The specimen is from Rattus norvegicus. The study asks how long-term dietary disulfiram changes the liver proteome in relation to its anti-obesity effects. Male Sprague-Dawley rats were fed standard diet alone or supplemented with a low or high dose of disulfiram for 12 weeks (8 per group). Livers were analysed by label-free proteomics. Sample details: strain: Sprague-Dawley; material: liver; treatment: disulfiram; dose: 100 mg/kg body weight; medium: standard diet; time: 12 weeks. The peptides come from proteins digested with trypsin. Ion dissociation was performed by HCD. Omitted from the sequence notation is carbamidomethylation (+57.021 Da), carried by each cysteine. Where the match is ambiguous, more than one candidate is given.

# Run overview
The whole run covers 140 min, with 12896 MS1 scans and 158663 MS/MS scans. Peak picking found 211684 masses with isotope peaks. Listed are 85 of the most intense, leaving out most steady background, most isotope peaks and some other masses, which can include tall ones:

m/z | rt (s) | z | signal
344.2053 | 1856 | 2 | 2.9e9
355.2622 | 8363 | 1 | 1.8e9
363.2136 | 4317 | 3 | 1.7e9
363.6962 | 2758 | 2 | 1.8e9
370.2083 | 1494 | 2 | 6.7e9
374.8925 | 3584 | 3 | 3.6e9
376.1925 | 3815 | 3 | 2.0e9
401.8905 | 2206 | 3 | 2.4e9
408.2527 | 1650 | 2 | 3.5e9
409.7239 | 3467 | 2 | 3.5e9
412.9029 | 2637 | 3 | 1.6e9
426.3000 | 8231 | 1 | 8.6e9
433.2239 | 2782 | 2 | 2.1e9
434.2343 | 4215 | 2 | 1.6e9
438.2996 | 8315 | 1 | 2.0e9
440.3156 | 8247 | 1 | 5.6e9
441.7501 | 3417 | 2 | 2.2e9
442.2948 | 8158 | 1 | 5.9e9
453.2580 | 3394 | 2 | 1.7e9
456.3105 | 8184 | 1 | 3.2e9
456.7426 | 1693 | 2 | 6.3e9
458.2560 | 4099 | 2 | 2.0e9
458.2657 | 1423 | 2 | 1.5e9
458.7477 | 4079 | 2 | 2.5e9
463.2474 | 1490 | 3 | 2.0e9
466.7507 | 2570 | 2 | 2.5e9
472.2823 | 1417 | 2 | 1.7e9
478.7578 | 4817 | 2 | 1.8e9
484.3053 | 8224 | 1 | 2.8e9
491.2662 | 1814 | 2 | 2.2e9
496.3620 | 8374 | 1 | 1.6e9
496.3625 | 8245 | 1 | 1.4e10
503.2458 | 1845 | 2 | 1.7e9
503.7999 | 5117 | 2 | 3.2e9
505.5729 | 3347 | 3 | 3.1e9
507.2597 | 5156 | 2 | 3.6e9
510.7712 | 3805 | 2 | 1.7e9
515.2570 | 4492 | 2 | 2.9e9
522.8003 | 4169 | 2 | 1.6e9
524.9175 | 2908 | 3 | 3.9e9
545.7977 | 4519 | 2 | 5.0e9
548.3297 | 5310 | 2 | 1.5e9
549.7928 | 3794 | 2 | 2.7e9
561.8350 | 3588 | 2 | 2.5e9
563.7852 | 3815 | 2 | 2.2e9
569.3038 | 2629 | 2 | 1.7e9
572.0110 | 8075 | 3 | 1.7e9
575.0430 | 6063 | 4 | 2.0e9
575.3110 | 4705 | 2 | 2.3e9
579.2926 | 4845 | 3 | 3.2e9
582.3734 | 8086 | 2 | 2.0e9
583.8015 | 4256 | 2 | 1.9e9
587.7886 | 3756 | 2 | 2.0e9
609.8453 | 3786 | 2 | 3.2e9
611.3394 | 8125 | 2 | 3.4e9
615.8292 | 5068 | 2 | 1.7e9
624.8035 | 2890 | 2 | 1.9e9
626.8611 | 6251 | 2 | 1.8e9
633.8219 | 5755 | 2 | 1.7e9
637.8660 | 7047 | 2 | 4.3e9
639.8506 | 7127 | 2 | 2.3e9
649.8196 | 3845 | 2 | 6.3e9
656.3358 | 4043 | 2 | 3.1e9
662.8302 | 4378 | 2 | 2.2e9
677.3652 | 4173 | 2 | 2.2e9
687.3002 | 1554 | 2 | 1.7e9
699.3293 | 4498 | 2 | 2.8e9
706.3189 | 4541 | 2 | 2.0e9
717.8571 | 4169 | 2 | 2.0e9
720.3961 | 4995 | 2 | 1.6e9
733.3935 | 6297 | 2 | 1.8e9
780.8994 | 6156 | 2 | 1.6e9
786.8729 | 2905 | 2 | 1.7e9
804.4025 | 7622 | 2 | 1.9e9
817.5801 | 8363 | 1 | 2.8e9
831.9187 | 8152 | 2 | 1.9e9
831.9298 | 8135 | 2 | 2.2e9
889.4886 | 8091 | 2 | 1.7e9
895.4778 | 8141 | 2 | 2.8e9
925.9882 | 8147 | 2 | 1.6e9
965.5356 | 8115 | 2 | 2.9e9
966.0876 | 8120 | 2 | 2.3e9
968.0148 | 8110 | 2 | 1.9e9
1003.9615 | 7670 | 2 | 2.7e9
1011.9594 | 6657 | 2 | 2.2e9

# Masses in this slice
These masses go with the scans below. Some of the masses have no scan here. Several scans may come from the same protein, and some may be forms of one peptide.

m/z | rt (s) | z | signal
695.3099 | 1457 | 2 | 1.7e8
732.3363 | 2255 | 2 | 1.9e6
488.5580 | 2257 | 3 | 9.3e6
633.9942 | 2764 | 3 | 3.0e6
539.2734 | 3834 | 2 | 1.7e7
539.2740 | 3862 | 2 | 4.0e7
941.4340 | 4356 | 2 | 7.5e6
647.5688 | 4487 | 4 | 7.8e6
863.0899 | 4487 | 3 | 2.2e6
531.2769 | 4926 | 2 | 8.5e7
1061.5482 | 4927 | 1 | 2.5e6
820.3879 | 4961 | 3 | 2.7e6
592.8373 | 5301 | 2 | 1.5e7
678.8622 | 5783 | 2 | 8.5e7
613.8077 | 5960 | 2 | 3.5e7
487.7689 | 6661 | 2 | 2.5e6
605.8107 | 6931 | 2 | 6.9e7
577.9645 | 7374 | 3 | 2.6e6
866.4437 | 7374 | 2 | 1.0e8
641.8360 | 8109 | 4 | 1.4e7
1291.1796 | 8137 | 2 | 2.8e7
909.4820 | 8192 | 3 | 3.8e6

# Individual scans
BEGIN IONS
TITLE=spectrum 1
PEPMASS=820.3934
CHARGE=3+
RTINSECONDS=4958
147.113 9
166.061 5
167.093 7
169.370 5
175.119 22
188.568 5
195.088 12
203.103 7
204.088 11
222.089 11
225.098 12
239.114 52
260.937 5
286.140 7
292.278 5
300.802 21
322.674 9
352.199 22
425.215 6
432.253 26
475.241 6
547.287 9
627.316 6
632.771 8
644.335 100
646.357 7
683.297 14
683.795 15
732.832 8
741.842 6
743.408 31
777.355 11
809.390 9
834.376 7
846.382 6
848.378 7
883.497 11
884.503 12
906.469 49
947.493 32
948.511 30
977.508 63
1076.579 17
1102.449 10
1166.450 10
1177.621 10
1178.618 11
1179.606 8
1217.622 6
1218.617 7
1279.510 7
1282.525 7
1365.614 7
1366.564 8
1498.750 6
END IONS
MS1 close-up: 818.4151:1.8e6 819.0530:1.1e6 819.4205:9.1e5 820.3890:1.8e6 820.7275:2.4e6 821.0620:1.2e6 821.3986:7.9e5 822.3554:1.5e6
Ions assigned: 175.119 [y1 +R], 432.253 [y4 +VTG], 547.287 [y5 +D], 644.335 [y6 +P], 322.674 [y6 2+], 743.408 [y7 +V], 906.469 [y8 +Y], 977.508 [y9 +A], 1076.579 [y10 +V], 1177.621 [y11 +T], 1498.750 [y14 +GTY], 239.114 [b2 +TH], 352.199 [b3 +I], 846.382 [b7], 1282.525 [b11], 741.842 [b13 2+ +TV], 777.355 [b14 2+ +A], 627.316 [y6-NH3], 1102.449 [b10-NH3], 632.771 [b11-H2O 2+], 1366.564 [b12-NH3], 683.297 [b12-H2O 2+], 683.795 [b12-NH3 2+], 732.832 [b13-H2O 2+], 1178.618 [y11 isotope]
Top candidate: THIQDNHDGTYTVAYVPDVTGR
Est. probability: 99%
Lower-ranked matches: n/a
From: Filamin A (Flna, A0A8I5ZV49)

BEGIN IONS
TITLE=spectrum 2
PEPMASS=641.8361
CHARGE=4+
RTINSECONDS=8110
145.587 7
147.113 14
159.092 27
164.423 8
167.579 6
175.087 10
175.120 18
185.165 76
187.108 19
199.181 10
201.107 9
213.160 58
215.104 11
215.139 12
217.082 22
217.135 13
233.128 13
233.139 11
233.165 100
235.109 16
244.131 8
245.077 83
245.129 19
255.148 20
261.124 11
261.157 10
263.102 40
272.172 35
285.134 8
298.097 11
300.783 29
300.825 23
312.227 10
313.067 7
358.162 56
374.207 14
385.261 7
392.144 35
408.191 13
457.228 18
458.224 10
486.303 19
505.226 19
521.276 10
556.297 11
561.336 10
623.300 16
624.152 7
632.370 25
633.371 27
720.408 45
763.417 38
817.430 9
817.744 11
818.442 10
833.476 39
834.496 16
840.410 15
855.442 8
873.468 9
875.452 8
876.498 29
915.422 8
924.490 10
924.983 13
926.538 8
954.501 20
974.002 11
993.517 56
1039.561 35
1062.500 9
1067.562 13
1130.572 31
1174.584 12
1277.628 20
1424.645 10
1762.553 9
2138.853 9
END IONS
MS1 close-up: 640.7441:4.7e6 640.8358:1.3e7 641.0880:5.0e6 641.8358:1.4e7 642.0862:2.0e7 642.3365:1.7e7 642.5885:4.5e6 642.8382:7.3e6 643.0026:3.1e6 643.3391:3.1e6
Ions assigned: 175.120 [y1 +R], 272.172 [y2 +P], 385.261 [y3 +I], 486.303 [y4 +T], 633.371 [y5 +F], 720.408 [y6 +S], 833.476 [y7 +L], 993.517 [y8 +C], 1130.572 [y9 +H], 1277.628 [y10 +F], 817.430 [y13 2+ +KDL], 924.490 [y15 2+ +VD], 974.002 [y16 2+ +V], 817.744 [y20 3+], 261.157 [b2 +LF], 505.226 [b4 +DE], 1174.584 [b10], 255.148 [y2-NH3], 521.276 [b9-H2O 2+], 233.165 [a2], 855.442 [precursor 3+], 312.227 [LVV internal], 358.162 [DEL internal], 392.144 [FDE internal], 457.228 [DELV internal], 458.224 [VDKD internal]
Top candidate: LFDELVVDKDLFHCLSFTIPR
Est. probability: 99%
Lower-ranked matches: n/a
From: Murinoglobulin-1 (Mug1, Q03626)

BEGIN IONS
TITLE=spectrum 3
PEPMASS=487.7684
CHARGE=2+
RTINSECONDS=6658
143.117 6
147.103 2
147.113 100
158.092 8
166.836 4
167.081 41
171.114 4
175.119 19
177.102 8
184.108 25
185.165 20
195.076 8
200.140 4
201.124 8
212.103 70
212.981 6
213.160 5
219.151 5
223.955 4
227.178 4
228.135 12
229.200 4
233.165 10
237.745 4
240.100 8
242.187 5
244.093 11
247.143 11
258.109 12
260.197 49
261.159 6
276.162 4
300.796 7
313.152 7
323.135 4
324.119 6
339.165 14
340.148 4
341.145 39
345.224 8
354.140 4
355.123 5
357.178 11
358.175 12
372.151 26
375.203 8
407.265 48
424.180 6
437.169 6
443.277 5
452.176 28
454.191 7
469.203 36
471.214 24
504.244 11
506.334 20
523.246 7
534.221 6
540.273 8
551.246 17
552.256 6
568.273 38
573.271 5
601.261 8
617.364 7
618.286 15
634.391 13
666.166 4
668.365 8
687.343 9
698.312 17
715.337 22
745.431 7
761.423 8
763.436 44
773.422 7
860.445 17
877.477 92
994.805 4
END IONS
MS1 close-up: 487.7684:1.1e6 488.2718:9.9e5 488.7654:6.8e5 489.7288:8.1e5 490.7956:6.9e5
Ions assigned: 147.113 [y1 +K], 260.197 [y2 +I], 407.265 [y3 +F], 506.334 [y4 +V], 634.391 [y5 +Q], 763.436 [y6 +E], 877.477 [y7 +N], 212.103 [b2 +PN], 341.145 [b3 +E], 469.203 [b4 +Q], 568.273 [b5 +V], 715.337 [b6 +F], 242.187 [y2-H2O], 617.364 [y5-NH3], 745.431 [y6-H2O], 860.445 [y7-NH3], 195.076 [b2-NH3], 323.135 [b3-H2O], 324.119 [b3-NH3], 452.176 [b4-NH3], 551.246 [b5-NH3], 698.312 [b6-NH3], 184.108 [a2], 313.152 [a3], 540.273 [a5], 687.343 [a6], 200.140 [QV-CO internal], 219.151 [VF-CO internal], 228.135 [QV internal], 233.165 [FI-CO internal], 240.100 [EQ-H2O internal], 244.093 [NE internal], 247.143 [VF internal], 258.109 [EQ internal], 261.159 [FI internal], 339.165 [EQV-H2O internal], 354.140 [NEQ-H2O internal], 357.178 [EQV internal], 372.151 [NEQ internal], 375.203 [QVF internal], 504.244 [EQVF internal]
Top candidate: PNEQVFIK
Est. probability: 99%
Lower-ranked matches: n/a
From: Murinoglobulin-1 (Mug1, Q03626) (or a close relative)

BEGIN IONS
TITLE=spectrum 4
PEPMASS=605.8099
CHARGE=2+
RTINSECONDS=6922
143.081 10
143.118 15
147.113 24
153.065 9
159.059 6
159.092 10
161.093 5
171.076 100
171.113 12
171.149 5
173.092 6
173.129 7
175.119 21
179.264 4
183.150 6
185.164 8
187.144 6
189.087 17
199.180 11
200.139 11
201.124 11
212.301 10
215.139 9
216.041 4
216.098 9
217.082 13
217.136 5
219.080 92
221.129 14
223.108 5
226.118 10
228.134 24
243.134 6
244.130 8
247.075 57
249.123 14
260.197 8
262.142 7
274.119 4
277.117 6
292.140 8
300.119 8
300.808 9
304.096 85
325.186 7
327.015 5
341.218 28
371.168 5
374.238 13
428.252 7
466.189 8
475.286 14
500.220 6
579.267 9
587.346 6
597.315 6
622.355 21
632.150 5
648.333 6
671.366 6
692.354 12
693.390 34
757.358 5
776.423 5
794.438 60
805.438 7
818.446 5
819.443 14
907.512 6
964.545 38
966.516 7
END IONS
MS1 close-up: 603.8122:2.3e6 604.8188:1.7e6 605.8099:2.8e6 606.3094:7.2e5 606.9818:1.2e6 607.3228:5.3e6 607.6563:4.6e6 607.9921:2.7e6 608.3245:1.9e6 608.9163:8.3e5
Ions assigned: 147.113 [y1 +K], 260.197 [y2 +L], 374.238 [y3 +N], 475.286 [y4 +T], 622.355 [y5 +F], 693.390 [y6 +A], 794.438 [y7 +T], 907.512 [y8 +L], 964.545 [y9 +G], 247.075 [b2 +DM], 304.096 [b3 +G], 776.423 [y7-H2O], 500.220 [b5-H2O], 219.080 [a2], 143.118 [GL-CO internal], 171.113 [GL internal], 173.092 [TA internal], 187.144 [LT-CO internal], 200.139 [NL-CO internal], 215.139 [LT internal], 216.098 [TN internal], 221.129 [FT-CO internal], 228.134 [NL internal], 249.123 [FT internal]
Top candidate: DMGLTAFTNLK
Est. probability: 99%
Lower-ranked matches: n/a
From: Murinoglobulin-1 (Mug1, Q03626) (or a close relative)

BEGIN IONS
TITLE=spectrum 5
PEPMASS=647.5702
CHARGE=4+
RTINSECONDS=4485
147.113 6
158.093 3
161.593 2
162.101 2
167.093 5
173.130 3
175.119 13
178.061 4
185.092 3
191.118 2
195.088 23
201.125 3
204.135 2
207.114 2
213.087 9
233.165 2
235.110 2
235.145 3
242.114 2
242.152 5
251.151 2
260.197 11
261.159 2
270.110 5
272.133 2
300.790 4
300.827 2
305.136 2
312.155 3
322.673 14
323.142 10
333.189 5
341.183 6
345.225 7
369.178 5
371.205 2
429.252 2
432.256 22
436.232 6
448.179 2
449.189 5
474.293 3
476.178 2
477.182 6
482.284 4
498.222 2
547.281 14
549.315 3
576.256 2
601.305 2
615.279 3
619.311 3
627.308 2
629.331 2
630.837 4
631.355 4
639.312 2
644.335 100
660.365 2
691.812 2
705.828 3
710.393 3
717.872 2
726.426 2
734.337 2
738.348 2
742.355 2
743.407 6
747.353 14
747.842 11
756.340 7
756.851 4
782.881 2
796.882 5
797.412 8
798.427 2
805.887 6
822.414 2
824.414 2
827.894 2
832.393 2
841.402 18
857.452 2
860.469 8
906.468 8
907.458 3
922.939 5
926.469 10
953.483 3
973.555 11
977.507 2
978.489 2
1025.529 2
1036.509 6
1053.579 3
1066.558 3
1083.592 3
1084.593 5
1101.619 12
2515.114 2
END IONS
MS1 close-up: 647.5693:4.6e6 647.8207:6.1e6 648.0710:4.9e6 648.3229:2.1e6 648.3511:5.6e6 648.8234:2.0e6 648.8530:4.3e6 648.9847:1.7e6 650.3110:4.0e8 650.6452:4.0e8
Against scan 1, this peptide measures about 128.09 Da heavier. Recurring here: scan 1's y1, y4, y5, y6, y6 2+, y7, y8 and y9. Moved by the same mass, divided by the ion's charge: scan 1's b13 2+ to 805.887 (b14 2+ here), b14 2+ to 841.402 (b15 2+ here).
Ions assigned: 175.119 [y1 +R], 333.189 [y3 +TG], 432.256 [y4 +V], 547.281 [y5 +D], 644.335 [y6 +P], 322.673 [y6 2+], 743.407 [y7 +V], 906.468 [y8 +Y], 977.507 [y9 +A], 705.828 [b12 2+], 756.340 [b13 2+ +T], 805.887 [b14 2+ +V], 841.402 [b15 2+ +A], 922.939 [b16 2+ +Y], 158.093 [y1-NH3], 627.308 [y6-NH3], 615.279 [b11-H2O 2+], 747.353 [b13-H2O 2+], 747.842 [b13-NH3 2+], 796.882 [b14-H2O 2+], 832.393 [b15-H2O 2+], 173.130 [TV-CO internal], 185.092 [PD-CO internal], 201.125 [TV internal], 207.114 [AY-CO internal], 213.087 [PD internal], 235.110 [AY internal], 242.152 [IQ internal], 251.151 [HI internal], 312.155 [VPD internal]
Top candidate: KTHIQDNHDGTYTVAYVPDVTGR
Est. probability: 90%
Lower-ranked matches: n/a
From: Filamin A (Flna, A0A8I5ZV49)
Apparently also in the isolation window: GHQLLSADVDIK (2+), giving 147.113 [y1], 195.088 [b2], 260.197 [y2], 436.232 [b4], 474.293 [y4], 549.315 [b5], 822.414 [b8], 860.469 [y8], 973.555 [y9], 1036.509 [b10], 1101.619 [y10]

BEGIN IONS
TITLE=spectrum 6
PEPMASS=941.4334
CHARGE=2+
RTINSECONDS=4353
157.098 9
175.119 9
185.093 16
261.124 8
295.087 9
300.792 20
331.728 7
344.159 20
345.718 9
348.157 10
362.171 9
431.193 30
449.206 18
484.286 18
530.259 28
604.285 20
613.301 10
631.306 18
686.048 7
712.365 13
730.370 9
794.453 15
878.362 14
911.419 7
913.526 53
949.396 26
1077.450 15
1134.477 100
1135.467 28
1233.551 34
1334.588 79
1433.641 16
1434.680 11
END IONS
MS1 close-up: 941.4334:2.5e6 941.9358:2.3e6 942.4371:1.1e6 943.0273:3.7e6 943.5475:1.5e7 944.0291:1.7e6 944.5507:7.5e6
Ions assigned: 175.119 [y1 +R], 604.285 [y5], 878.362 [y7 +CN], 949.396 [y8 +A], 1077.450 [y9 +Q], 1134.477 [y10 +G], 1233.551 [y11 +V], 1334.588 [y12 +T], 1433.641 [y13 +V], 185.093 [b2 +SP], 348.157 [b3 +Y], 449.206 [b4 +T], 431.193 [b4-H2O], 530.259 [b5-H2O], 631.306 [b6-H2O], 730.370 [b7-H2O], 157.098 [a2], 261.124 [PY internal], 344.159 [PYT-H2O internal], 362.171 [PYT internal]
Top candidate: SPYTVTVGQACNPTACR
Est. probability: 99%
Lower-ranked matches: n/a
From: Filamin A (Flna, A0A8I5ZV49)

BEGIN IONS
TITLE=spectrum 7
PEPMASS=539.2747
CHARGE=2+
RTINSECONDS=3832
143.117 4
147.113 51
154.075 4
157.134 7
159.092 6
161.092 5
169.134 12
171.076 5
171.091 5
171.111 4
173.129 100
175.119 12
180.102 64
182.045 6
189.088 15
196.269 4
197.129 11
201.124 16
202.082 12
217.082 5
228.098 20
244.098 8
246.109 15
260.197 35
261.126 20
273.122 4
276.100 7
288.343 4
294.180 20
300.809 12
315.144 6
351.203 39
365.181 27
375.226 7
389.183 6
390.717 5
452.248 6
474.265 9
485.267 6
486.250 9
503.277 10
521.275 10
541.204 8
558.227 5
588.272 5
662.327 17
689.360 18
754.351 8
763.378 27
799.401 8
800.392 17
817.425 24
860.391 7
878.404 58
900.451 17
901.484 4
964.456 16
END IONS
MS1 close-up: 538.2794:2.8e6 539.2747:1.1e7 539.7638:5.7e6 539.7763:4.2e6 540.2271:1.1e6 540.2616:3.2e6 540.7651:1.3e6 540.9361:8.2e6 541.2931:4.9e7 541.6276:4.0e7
Ions assigned: 147.113 [y1 +K], 260.197 [y2 +I], 375.226 [y3 +D], 503.277 [y4 +Q], 689.360 [y5 +W], 817.425 [y6 +Q], 964.456 [y7 +M[Oxidation]], 261.126 [b2 +IM[Oxidation]], 389.183 [b3 +Q], 485.267 [y4-H2O], 486.250 [y4-NH3], 799.401 [y6-H2O], 800.392 [y6-NH3], 900.451 [y7-CH4SO], 197.129 [b2-CH4SO], 754.351 [b6-CH4SO], 558.227 [QWQD internal], 159.092 [Imm-W]
Top candidate: IM[Oxidation]QWQDIK
Est. probability: 99%
Lower-ranked matches: n/a
From: Murinoglobulin-1 (Mug1, Q03626)

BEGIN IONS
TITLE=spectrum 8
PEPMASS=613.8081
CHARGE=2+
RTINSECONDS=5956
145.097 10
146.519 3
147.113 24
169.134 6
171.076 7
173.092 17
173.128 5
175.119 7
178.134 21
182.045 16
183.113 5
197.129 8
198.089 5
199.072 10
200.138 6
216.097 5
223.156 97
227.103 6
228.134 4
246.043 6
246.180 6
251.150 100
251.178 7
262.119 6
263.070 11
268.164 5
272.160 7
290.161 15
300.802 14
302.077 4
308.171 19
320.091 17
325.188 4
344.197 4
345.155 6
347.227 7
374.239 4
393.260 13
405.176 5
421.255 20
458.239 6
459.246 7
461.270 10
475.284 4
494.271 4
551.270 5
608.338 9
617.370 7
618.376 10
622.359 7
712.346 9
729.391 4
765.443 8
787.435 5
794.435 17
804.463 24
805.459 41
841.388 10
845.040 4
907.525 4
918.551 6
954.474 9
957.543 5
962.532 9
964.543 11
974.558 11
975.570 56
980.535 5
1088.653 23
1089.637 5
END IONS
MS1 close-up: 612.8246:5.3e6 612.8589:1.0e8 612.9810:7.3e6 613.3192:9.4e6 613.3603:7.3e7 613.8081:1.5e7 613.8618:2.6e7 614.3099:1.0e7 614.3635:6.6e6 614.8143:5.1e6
Compared with scan 4, this peptide measures about 16.00 Da heavier. Recurring here: that scan's y1, y3, y4, y5, y7, y8 and y9. Shifted by that mass: that scan's b2 to 263.070, b3 to 320.091.
Ions assigned: 147.113 [y1 +K], 374.239 [y3 +NL], 475.284 [y4 +T], 622.359 [y5 +F], 794.435 [y7 +TA], 907.525 [y8 +L], 964.543 [y9 +G], 263.070 [b2 +DM[Oxidation]], 320.091 [b3 +G], 199.072 [b2-CH4SO], 302.077 [b3-H2O]
Top candidate: DM[Oxidation]GLTAFTNLK
Est. probability: 90%
Lower-ranked matches: n/a
From: Murinoglobulin-1 (Mug1, Q03626) (or a close relative)
Apparently also in the isolation window: HLGLPVFNTVK (2+), giving 246.180 [y2], 251.150 [b2], 308.171 [b3], 347.227 [y3], 421.255 [b4], 461.270 [y4], 608.338 [y5], 804.463 [y7]

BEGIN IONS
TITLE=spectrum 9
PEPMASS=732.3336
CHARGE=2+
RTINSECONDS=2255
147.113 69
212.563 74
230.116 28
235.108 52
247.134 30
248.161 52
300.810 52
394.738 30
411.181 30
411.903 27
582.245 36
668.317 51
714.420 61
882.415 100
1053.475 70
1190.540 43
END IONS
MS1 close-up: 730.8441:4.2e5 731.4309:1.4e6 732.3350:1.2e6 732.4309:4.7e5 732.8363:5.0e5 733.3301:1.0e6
Ions assigned: 147.113 [y1 +K], 248.161 [y2 +T], 882.415 [y8], 1053.475 [y10 +GN], 1190.540 [y11 +H], 411.181 [b3 +LCH], 582.245 [b5 +GN], 235.108 [SF internal]
Top candidate: LCHGNPSFSSETK
Est. probability: 90%
Lower-ranked matches: n/a
From: Murinoglobulin-1 (Mug1, Q03626) (or a close relative)

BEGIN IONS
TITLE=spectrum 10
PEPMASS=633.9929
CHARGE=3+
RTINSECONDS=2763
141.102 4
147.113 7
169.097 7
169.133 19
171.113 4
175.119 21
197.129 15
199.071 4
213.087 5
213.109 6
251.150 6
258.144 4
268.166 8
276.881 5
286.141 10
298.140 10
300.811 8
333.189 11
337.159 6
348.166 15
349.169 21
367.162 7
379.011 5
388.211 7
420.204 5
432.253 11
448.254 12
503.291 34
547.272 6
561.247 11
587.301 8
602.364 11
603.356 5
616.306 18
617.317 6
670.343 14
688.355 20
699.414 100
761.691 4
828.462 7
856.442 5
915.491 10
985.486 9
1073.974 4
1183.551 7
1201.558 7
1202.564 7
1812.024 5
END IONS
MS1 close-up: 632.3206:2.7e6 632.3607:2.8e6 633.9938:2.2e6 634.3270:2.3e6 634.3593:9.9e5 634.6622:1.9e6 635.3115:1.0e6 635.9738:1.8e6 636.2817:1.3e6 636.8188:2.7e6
Ions assigned: 175.119 [y1 +R], 333.189 [y3 +AS], 432.253 [y4 +V], 503.291 [y5 +A], 602.364 [y6 +V], 699.414 [y7 +P], 828.462 [y8 +E], 915.491 [y9 +S], 251.150 [b2 +LH], 388.211 [b3 +H], 587.301 [b5 +AQ], 688.355 [b6 +T], 856.442 [b8 +PA], 985.486 [b9 +E], 1201.558 [b11 +SE], 670.343 [b6-H2O], 1183.551 [b11-H2O], 141.102 [PA-CO internal], 169.097 [PA internal], 169.133 [PV-CO internal], 171.113 [VA internal], 197.129 [PV internal], 258.144 [VAS internal], 268.166 [PVA internal], 298.140 [PAE internal], 337.159 [HAQ internal], 1202.564 [b11 isotope]
Top candidate: LHHAQTPAESEPVAVASR
Est. probability: 99%
Lower-ranked matches: n/a
From: Major facilitator superfamily domain containing 4B2 like 1 (Mfsd4b1, A0A8I6ALA4)

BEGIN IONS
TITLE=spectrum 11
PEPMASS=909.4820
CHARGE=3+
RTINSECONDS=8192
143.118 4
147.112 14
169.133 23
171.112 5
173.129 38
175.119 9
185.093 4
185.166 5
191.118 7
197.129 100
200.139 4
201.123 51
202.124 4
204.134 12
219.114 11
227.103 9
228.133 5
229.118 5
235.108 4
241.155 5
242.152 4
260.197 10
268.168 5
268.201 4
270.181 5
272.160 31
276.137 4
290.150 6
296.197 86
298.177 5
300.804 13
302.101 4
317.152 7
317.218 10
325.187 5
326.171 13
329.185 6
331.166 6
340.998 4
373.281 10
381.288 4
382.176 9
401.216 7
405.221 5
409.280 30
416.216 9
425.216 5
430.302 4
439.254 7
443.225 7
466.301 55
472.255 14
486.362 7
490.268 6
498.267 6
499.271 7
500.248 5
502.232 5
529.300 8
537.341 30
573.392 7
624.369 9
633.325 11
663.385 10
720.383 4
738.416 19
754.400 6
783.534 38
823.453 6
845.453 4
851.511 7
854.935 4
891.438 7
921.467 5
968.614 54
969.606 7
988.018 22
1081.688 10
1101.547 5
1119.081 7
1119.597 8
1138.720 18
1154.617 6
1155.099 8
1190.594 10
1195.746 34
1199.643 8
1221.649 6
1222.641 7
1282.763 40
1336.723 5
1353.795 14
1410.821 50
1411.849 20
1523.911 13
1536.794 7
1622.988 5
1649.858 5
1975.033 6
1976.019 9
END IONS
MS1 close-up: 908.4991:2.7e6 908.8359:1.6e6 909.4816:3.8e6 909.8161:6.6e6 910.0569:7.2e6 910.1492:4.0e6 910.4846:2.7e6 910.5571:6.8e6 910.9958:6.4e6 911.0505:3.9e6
Ions assigned: -
Top candidate: unassigned

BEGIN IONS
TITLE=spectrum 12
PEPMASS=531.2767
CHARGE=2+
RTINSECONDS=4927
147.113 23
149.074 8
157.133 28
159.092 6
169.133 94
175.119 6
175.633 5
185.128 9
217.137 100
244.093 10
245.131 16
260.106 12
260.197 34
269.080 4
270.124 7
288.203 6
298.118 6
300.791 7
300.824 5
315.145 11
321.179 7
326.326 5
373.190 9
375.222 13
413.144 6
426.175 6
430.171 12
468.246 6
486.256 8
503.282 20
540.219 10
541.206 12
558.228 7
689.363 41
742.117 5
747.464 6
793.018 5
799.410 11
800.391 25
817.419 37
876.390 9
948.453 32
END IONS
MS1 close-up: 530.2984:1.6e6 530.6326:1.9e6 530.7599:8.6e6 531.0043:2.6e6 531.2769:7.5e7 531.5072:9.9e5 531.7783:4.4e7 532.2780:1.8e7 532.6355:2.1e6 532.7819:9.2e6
Relative to scan 7, the neutral mass is about 16.00 Da lighter. Shared peaks include scan 7's y1, y2, y3, y4, y5 and y6. Shifted by that mass: scan 7's b2 to 245.131, b3 to 373.190, y7 to 948.453.
Ions assigned: 147.113 [y1 +K], 260.197 [y2 +I], 375.222 [y3 +D], 503.282 [y4 +Q], 689.363 [y5 +W], 817.419 [y6 +Q], 948.453 [y7 +M], 245.131 [b2 +IM], 373.190 [b3 +Q], 486.256 [y4-NH3], 799.410 [y6-H2O], 800.391 [y6-NH3], 217.137 [a2], 244.093 [QD internal], 260.106 [MQ internal], 315.145 [QW internal], 430.171 [WQD internal], 558.228 [QWQD internal], 159.092 [Imm-W]
Top candidate: IMQWQDIK
Est. probability: 99%
Lower-ranked matches: n/a
From: Murinoglobulin-1 (Mug1, Q03626)

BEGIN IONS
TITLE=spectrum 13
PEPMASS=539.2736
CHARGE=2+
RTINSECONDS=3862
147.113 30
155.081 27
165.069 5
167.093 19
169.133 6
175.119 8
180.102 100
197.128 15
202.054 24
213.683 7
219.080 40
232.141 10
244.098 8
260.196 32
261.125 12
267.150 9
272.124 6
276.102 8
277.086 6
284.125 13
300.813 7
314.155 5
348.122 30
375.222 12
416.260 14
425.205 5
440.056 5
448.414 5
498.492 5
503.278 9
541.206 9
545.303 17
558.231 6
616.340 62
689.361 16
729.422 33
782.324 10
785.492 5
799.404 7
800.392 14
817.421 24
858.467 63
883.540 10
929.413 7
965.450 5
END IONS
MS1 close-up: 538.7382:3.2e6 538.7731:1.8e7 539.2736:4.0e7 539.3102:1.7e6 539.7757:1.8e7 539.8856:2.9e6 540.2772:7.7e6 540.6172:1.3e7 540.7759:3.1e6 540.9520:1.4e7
The same precursor as scan 7. Recurring here: scan 7's b2, y1, y2, y3, y4, y5 and y6.
Ions assigned: 147.113 [y1 +K], 260.196 [y2 +I], 375.222 [y3 +D], 503.278 [y4 +Q], 689.361 [y5 +W], 817.421 [y6 +Q], 261.125 [b2 +IM[Oxidation]], 799.404 [y6-H2O], 800.392 [y6-NH3], 197.128 [b2-CH4SO], 558.231 [b4-NH3]
Top candidate: IM[Oxidation]QWQDIK
Est. probability: 99%
Lower-ranked matches: n/a
From: Murinoglobulin-1 (Mug1, Q03626)
Apparently also in the isolation window: AM[Oxidation]EIAEALGR (2+), giving 175.119 [y1], 219.080 [b2], 232.141 [y2], 348.122 [b3], 416.260 [y4], 545.303 [y5], 616.340 [y6], 729.422 [y7], 858.467 [y8]

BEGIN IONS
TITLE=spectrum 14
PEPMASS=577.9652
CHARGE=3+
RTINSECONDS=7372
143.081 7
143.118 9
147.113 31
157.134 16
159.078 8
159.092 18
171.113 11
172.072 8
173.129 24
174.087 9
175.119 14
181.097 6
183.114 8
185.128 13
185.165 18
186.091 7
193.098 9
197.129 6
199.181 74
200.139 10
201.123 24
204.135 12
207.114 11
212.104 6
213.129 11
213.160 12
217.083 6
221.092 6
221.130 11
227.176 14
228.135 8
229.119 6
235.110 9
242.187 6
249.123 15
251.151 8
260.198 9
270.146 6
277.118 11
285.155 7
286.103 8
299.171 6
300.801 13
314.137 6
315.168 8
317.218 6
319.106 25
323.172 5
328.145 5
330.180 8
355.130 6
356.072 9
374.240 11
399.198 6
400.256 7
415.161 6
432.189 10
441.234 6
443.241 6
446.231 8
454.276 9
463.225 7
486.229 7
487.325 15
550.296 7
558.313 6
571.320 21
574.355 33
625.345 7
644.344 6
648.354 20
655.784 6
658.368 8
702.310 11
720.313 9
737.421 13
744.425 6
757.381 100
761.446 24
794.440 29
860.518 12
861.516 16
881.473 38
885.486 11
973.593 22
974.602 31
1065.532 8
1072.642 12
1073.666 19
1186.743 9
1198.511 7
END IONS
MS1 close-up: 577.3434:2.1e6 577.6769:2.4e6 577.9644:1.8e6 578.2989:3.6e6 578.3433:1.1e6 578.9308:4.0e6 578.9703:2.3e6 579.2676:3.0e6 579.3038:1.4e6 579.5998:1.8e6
Ions assigned: 147.113 [y1 +K], 260.198 [y2 +I], 374.240 [y3 +N], 487.325 [y4 +L], 574.355 [y5 +S], 737.421 [y6 +Y], 794.440 [y7 +G], 881.473 [y8 +S], 441.234 [y8 2+], 235.110 [b2 +FS], 463.225 [b4 +ID], 242.187 [y2-H2O], 330.180 [b3-H2O], 720.313 [b7-H2O], 207.114 [a2]
Top candidate: FSIDTSSISGYSLNIK
Est. probability: 99%
Lower-ranked matches: n/a
From: Murinoglobulin-1 (Mug1, Q03626) (or a close relative)
Apparently also in the isolation window: LLGNM[Oxidation]IVIVLGHHLGK (3+), giving 204.135 [y2], 227.176 [b2], 317.218 [y3], 454.276 [y4], 648.354 [y6], 761.446 [y7], 973.593 [y9]

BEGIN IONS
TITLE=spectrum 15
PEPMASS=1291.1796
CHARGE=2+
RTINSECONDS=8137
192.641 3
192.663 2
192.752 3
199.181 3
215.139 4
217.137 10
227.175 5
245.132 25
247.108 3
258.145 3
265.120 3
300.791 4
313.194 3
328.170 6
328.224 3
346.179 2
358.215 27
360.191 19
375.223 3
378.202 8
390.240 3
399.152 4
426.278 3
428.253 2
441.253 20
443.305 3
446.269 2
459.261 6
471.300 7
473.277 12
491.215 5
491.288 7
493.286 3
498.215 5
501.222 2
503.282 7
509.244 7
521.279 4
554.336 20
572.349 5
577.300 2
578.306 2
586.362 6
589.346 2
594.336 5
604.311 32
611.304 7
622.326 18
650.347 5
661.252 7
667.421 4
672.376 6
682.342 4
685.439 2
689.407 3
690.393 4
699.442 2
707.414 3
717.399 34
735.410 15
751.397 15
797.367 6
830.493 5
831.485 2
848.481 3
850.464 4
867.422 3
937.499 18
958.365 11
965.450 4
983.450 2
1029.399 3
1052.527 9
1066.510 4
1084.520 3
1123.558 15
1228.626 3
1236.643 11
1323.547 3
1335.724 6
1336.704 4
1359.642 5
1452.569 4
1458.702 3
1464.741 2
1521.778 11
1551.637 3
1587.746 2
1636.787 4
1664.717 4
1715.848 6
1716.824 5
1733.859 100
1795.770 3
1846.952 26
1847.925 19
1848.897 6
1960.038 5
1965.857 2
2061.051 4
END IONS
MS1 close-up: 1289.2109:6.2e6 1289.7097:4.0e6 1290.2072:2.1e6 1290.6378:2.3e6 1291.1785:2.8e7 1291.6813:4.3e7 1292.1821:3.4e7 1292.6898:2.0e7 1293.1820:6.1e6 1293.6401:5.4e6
Ions assigned: 375.223 [y3 +VEK], 503.282 [y4 +Q], 650.347 [y5 +F], 751.397 [y6 +T], 850.464 [y7 +V], 937.499 [y8 +S], 1052.527 [y9 +D], 1123.558 [y10 +A], 1236.643 [y11 +I], 1335.724 [y12 +V], 1464.741 [y13 +E], 1521.778 [y14 +G], 1636.787 [y15 +D], 1733.859 [y16 +P], 867.422 [y16 2+], 1846.952 [y17 +L], 1960.038 [y18 +I], 2061.051 [y19 +T], 245.132 [b2 +ML], 358.215 [b3 +I], 521.279 [b4 +Y], 622.326 [b5 +T], 735.410 [b6 +I], 848.481 [b7 +L], 258.145 [y2-H2O], 1715.848 [y16-H2O], 1716.824 [y16-NH3], 604.311 [b5-H2O], 717.399 [b6-H2O], 830.493 [b7-H2O], 1228.626 [b11-H2O], 217.137 [a2], 493.286 [a4], 594.336 [a5], 707.414 [a6], 199.181 [LI-CO internal], 215.139 [TI internal], 227.175 [LI internal], 247.108 [YT-H2O internal], 265.120 [YT internal], 328.224 [TIL internal], 360.191 [IYT-H2O internal], 378.202 [IYT internal], 390.240 [LIY internal], 399.152 [PDGE internal], 491.288 [LIYT internal], 498.215 [PDGEV internal], 611.304 [PDGEVI internal]
Top candidate: MLIYTILPDGEVIADSVTFQVEK
Est. probability: 99%
Lower-ranked matches: n/a
From: Murinoglobulin-1 (Mug1, Q03626)

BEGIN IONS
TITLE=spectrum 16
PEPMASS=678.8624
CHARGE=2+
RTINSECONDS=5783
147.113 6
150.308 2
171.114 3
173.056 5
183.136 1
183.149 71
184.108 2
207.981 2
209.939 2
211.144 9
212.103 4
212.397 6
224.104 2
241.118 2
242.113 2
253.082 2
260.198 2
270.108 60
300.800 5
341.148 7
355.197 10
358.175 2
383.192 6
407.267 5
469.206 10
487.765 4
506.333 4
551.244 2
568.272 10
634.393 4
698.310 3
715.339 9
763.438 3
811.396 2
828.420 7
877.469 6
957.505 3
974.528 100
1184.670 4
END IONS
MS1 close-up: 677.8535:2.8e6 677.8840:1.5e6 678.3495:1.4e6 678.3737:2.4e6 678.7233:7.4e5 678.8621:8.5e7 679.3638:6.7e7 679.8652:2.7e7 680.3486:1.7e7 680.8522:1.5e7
Relative to scan 3, the neutral mass is about 382.19 Da heavier. Shared peaks include that scan's y1, y2, y3, y4, y5, y6 and y7.
Ions assigned: 147.113 [y1 +K], 260.198 [y2 +I], 407.267 [y3 +F], 506.333 [y4 +V], 634.393 [y5 +Q], 763.438 [y6 +E], 877.469 [y7 +N], 974.528 [y8 +P], 487.765 [y8 2+], 1184.670 [y10 +PI], 173.056 [b2 +GD], 270.108 [b3 +P], 383.192 [b4 +I], 957.505 [y8-NH3], 242.113 [a3], 355.197 [a4], 183.149 [PI-CO internal], 184.108 [PN-CO internal], 211.144 [PI internal], 212.103 [PN internal], 341.148 [PNE internal], 469.206 [PNEQ internal], 568.272 [PNEQV internal], 715.339 [PNEQVF internal]
Top candidate: GDPIPNEQVFIK
Est. probability: 99%
Lower-ranked matches: n/a
From: Murinoglobulin-1 (Mug1, Q03626) (or a close relative)

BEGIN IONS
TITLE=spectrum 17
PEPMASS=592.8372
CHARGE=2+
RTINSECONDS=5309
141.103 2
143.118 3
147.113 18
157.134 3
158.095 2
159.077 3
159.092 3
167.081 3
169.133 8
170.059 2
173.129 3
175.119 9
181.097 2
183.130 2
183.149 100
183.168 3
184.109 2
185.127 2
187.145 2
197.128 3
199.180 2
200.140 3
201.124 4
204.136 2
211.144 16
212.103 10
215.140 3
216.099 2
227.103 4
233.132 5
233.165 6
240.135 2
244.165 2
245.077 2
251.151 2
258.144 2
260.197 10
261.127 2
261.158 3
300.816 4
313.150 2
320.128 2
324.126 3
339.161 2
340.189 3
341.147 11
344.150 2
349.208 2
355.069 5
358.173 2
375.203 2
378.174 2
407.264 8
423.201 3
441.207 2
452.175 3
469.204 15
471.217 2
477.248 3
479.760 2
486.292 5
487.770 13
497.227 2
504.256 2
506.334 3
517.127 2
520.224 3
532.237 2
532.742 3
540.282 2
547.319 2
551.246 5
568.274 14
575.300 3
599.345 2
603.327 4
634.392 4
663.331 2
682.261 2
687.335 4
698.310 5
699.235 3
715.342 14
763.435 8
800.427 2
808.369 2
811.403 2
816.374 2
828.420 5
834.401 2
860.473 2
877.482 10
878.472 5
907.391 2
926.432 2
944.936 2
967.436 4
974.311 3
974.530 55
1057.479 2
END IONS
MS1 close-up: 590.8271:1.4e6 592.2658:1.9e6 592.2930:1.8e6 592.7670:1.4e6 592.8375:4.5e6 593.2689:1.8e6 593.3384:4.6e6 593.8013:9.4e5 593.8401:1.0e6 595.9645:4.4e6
Relative to scan 16, this peptide measures about 172.05 Da lighter. The peaks in common include that scan's y2, y3, y4, y5, y6, y7, y8 and y8 2+. Shifted by that mass: that scan's b4 to 211.144 (b2 here).
Ions assigned: 147.113 [y1 +K], 260.197 [y2 +I], 407.264 [y3 +F], 506.334 [y4 +V], 634.392 [y5 +Q], 763.435 [y6 +E], 877.482 [y7 +N], 974.530 [y8 +P], 487.770 [y8 2+], 211.144 [b2 +PI], 183.149 [a2], 184.109 [PN-CO internal], 212.103 [PN internal], 233.165 [FI-CO internal], 261.158 [FI internal], 341.147 [PNE internal], 375.203 [QVF internal], 469.204 [PNEQ internal], 471.217 [NEQV internal], 568.274 [PNEQV internal], 715.342 [PNEQVF internal]
Top candidate: PIPNEQVFIK
Est. probability: 99%
Lower-ranked matches: n/a
From: Murinoglobulin-1 (Mug1, Q03626) (or a close relative)

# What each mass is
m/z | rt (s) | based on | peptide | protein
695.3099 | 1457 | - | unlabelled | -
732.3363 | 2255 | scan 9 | LCHGNPSFSSETK | Mug1 (or a close relative)
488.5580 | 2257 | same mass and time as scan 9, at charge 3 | LCHGNPSFSSETK | Mug1 (or a close relative)
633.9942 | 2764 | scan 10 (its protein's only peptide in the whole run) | LHHAQTPAESEPVAVASR | Mfsd4b1 (rests on one peptide)
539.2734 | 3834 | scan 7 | IM[Oxidation]QWQDIK | Mug1
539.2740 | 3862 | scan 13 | IM[Oxidation]QWQDIK | Mug1
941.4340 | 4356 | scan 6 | SPYTVTVGQACNPTACR | Flna
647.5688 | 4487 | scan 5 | KTHIQDNHDGTYTVAYVPDVTGR | Flna
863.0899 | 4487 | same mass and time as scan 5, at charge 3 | KTHIQDNHDGTYTVAYVPDVTGR | Flna
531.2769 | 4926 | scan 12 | IMQWQDIK | Mug1
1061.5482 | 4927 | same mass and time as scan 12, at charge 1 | IMQWQDIK | Mug1
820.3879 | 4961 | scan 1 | THIQDNHDGTYTVAYVPDVTGR | Flna
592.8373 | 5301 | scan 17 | PIPNEQVFIK | Mug1 (or a close relative)
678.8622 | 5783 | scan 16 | GDPIPNEQVFIK | Mug1 (or a close relative)
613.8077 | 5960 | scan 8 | DM[Oxidation]GLTAFTNLK | Mug1 (or a close relative)
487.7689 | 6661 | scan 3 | PNEQVFIK | Mug1 (or a close relative)
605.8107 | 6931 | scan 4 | DMGLTAFTNLK | Mug1 (or a close relative)
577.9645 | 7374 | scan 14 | FSIDTSSISGYSLNIK | Mug1 (or a close relative)
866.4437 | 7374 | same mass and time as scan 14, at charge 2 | FSIDTSSISGYSLNIK | Mug1 (or a close relative)
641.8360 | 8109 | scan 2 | LFDELVVDKDLFHCLSFTIPR | Mug1
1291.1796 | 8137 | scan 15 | MLIYTILPDGEVIADSVTFQVEK | Mug1
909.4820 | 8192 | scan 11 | unlabelled | -

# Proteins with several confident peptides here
- Scans 1, 5 and 6: 3 peptides of Filamin A (Flna, A0A8I5ZV49). These scans cover residues 468-484 and 1593-1615 of its 2647 residues.
- Scans 2, 3, 4, 7, 8, 9, 12, 13, 14, 15, 16 and 17: 9 peptides of Murinoglobulin-1 (Mug1, Q03626). These scans cover residues 73-93, 175-182, 268-280, 374-385, 405-420, 540-562 and 672-682 of its 1487 residues. 6 of the peptides could also come from a close relative.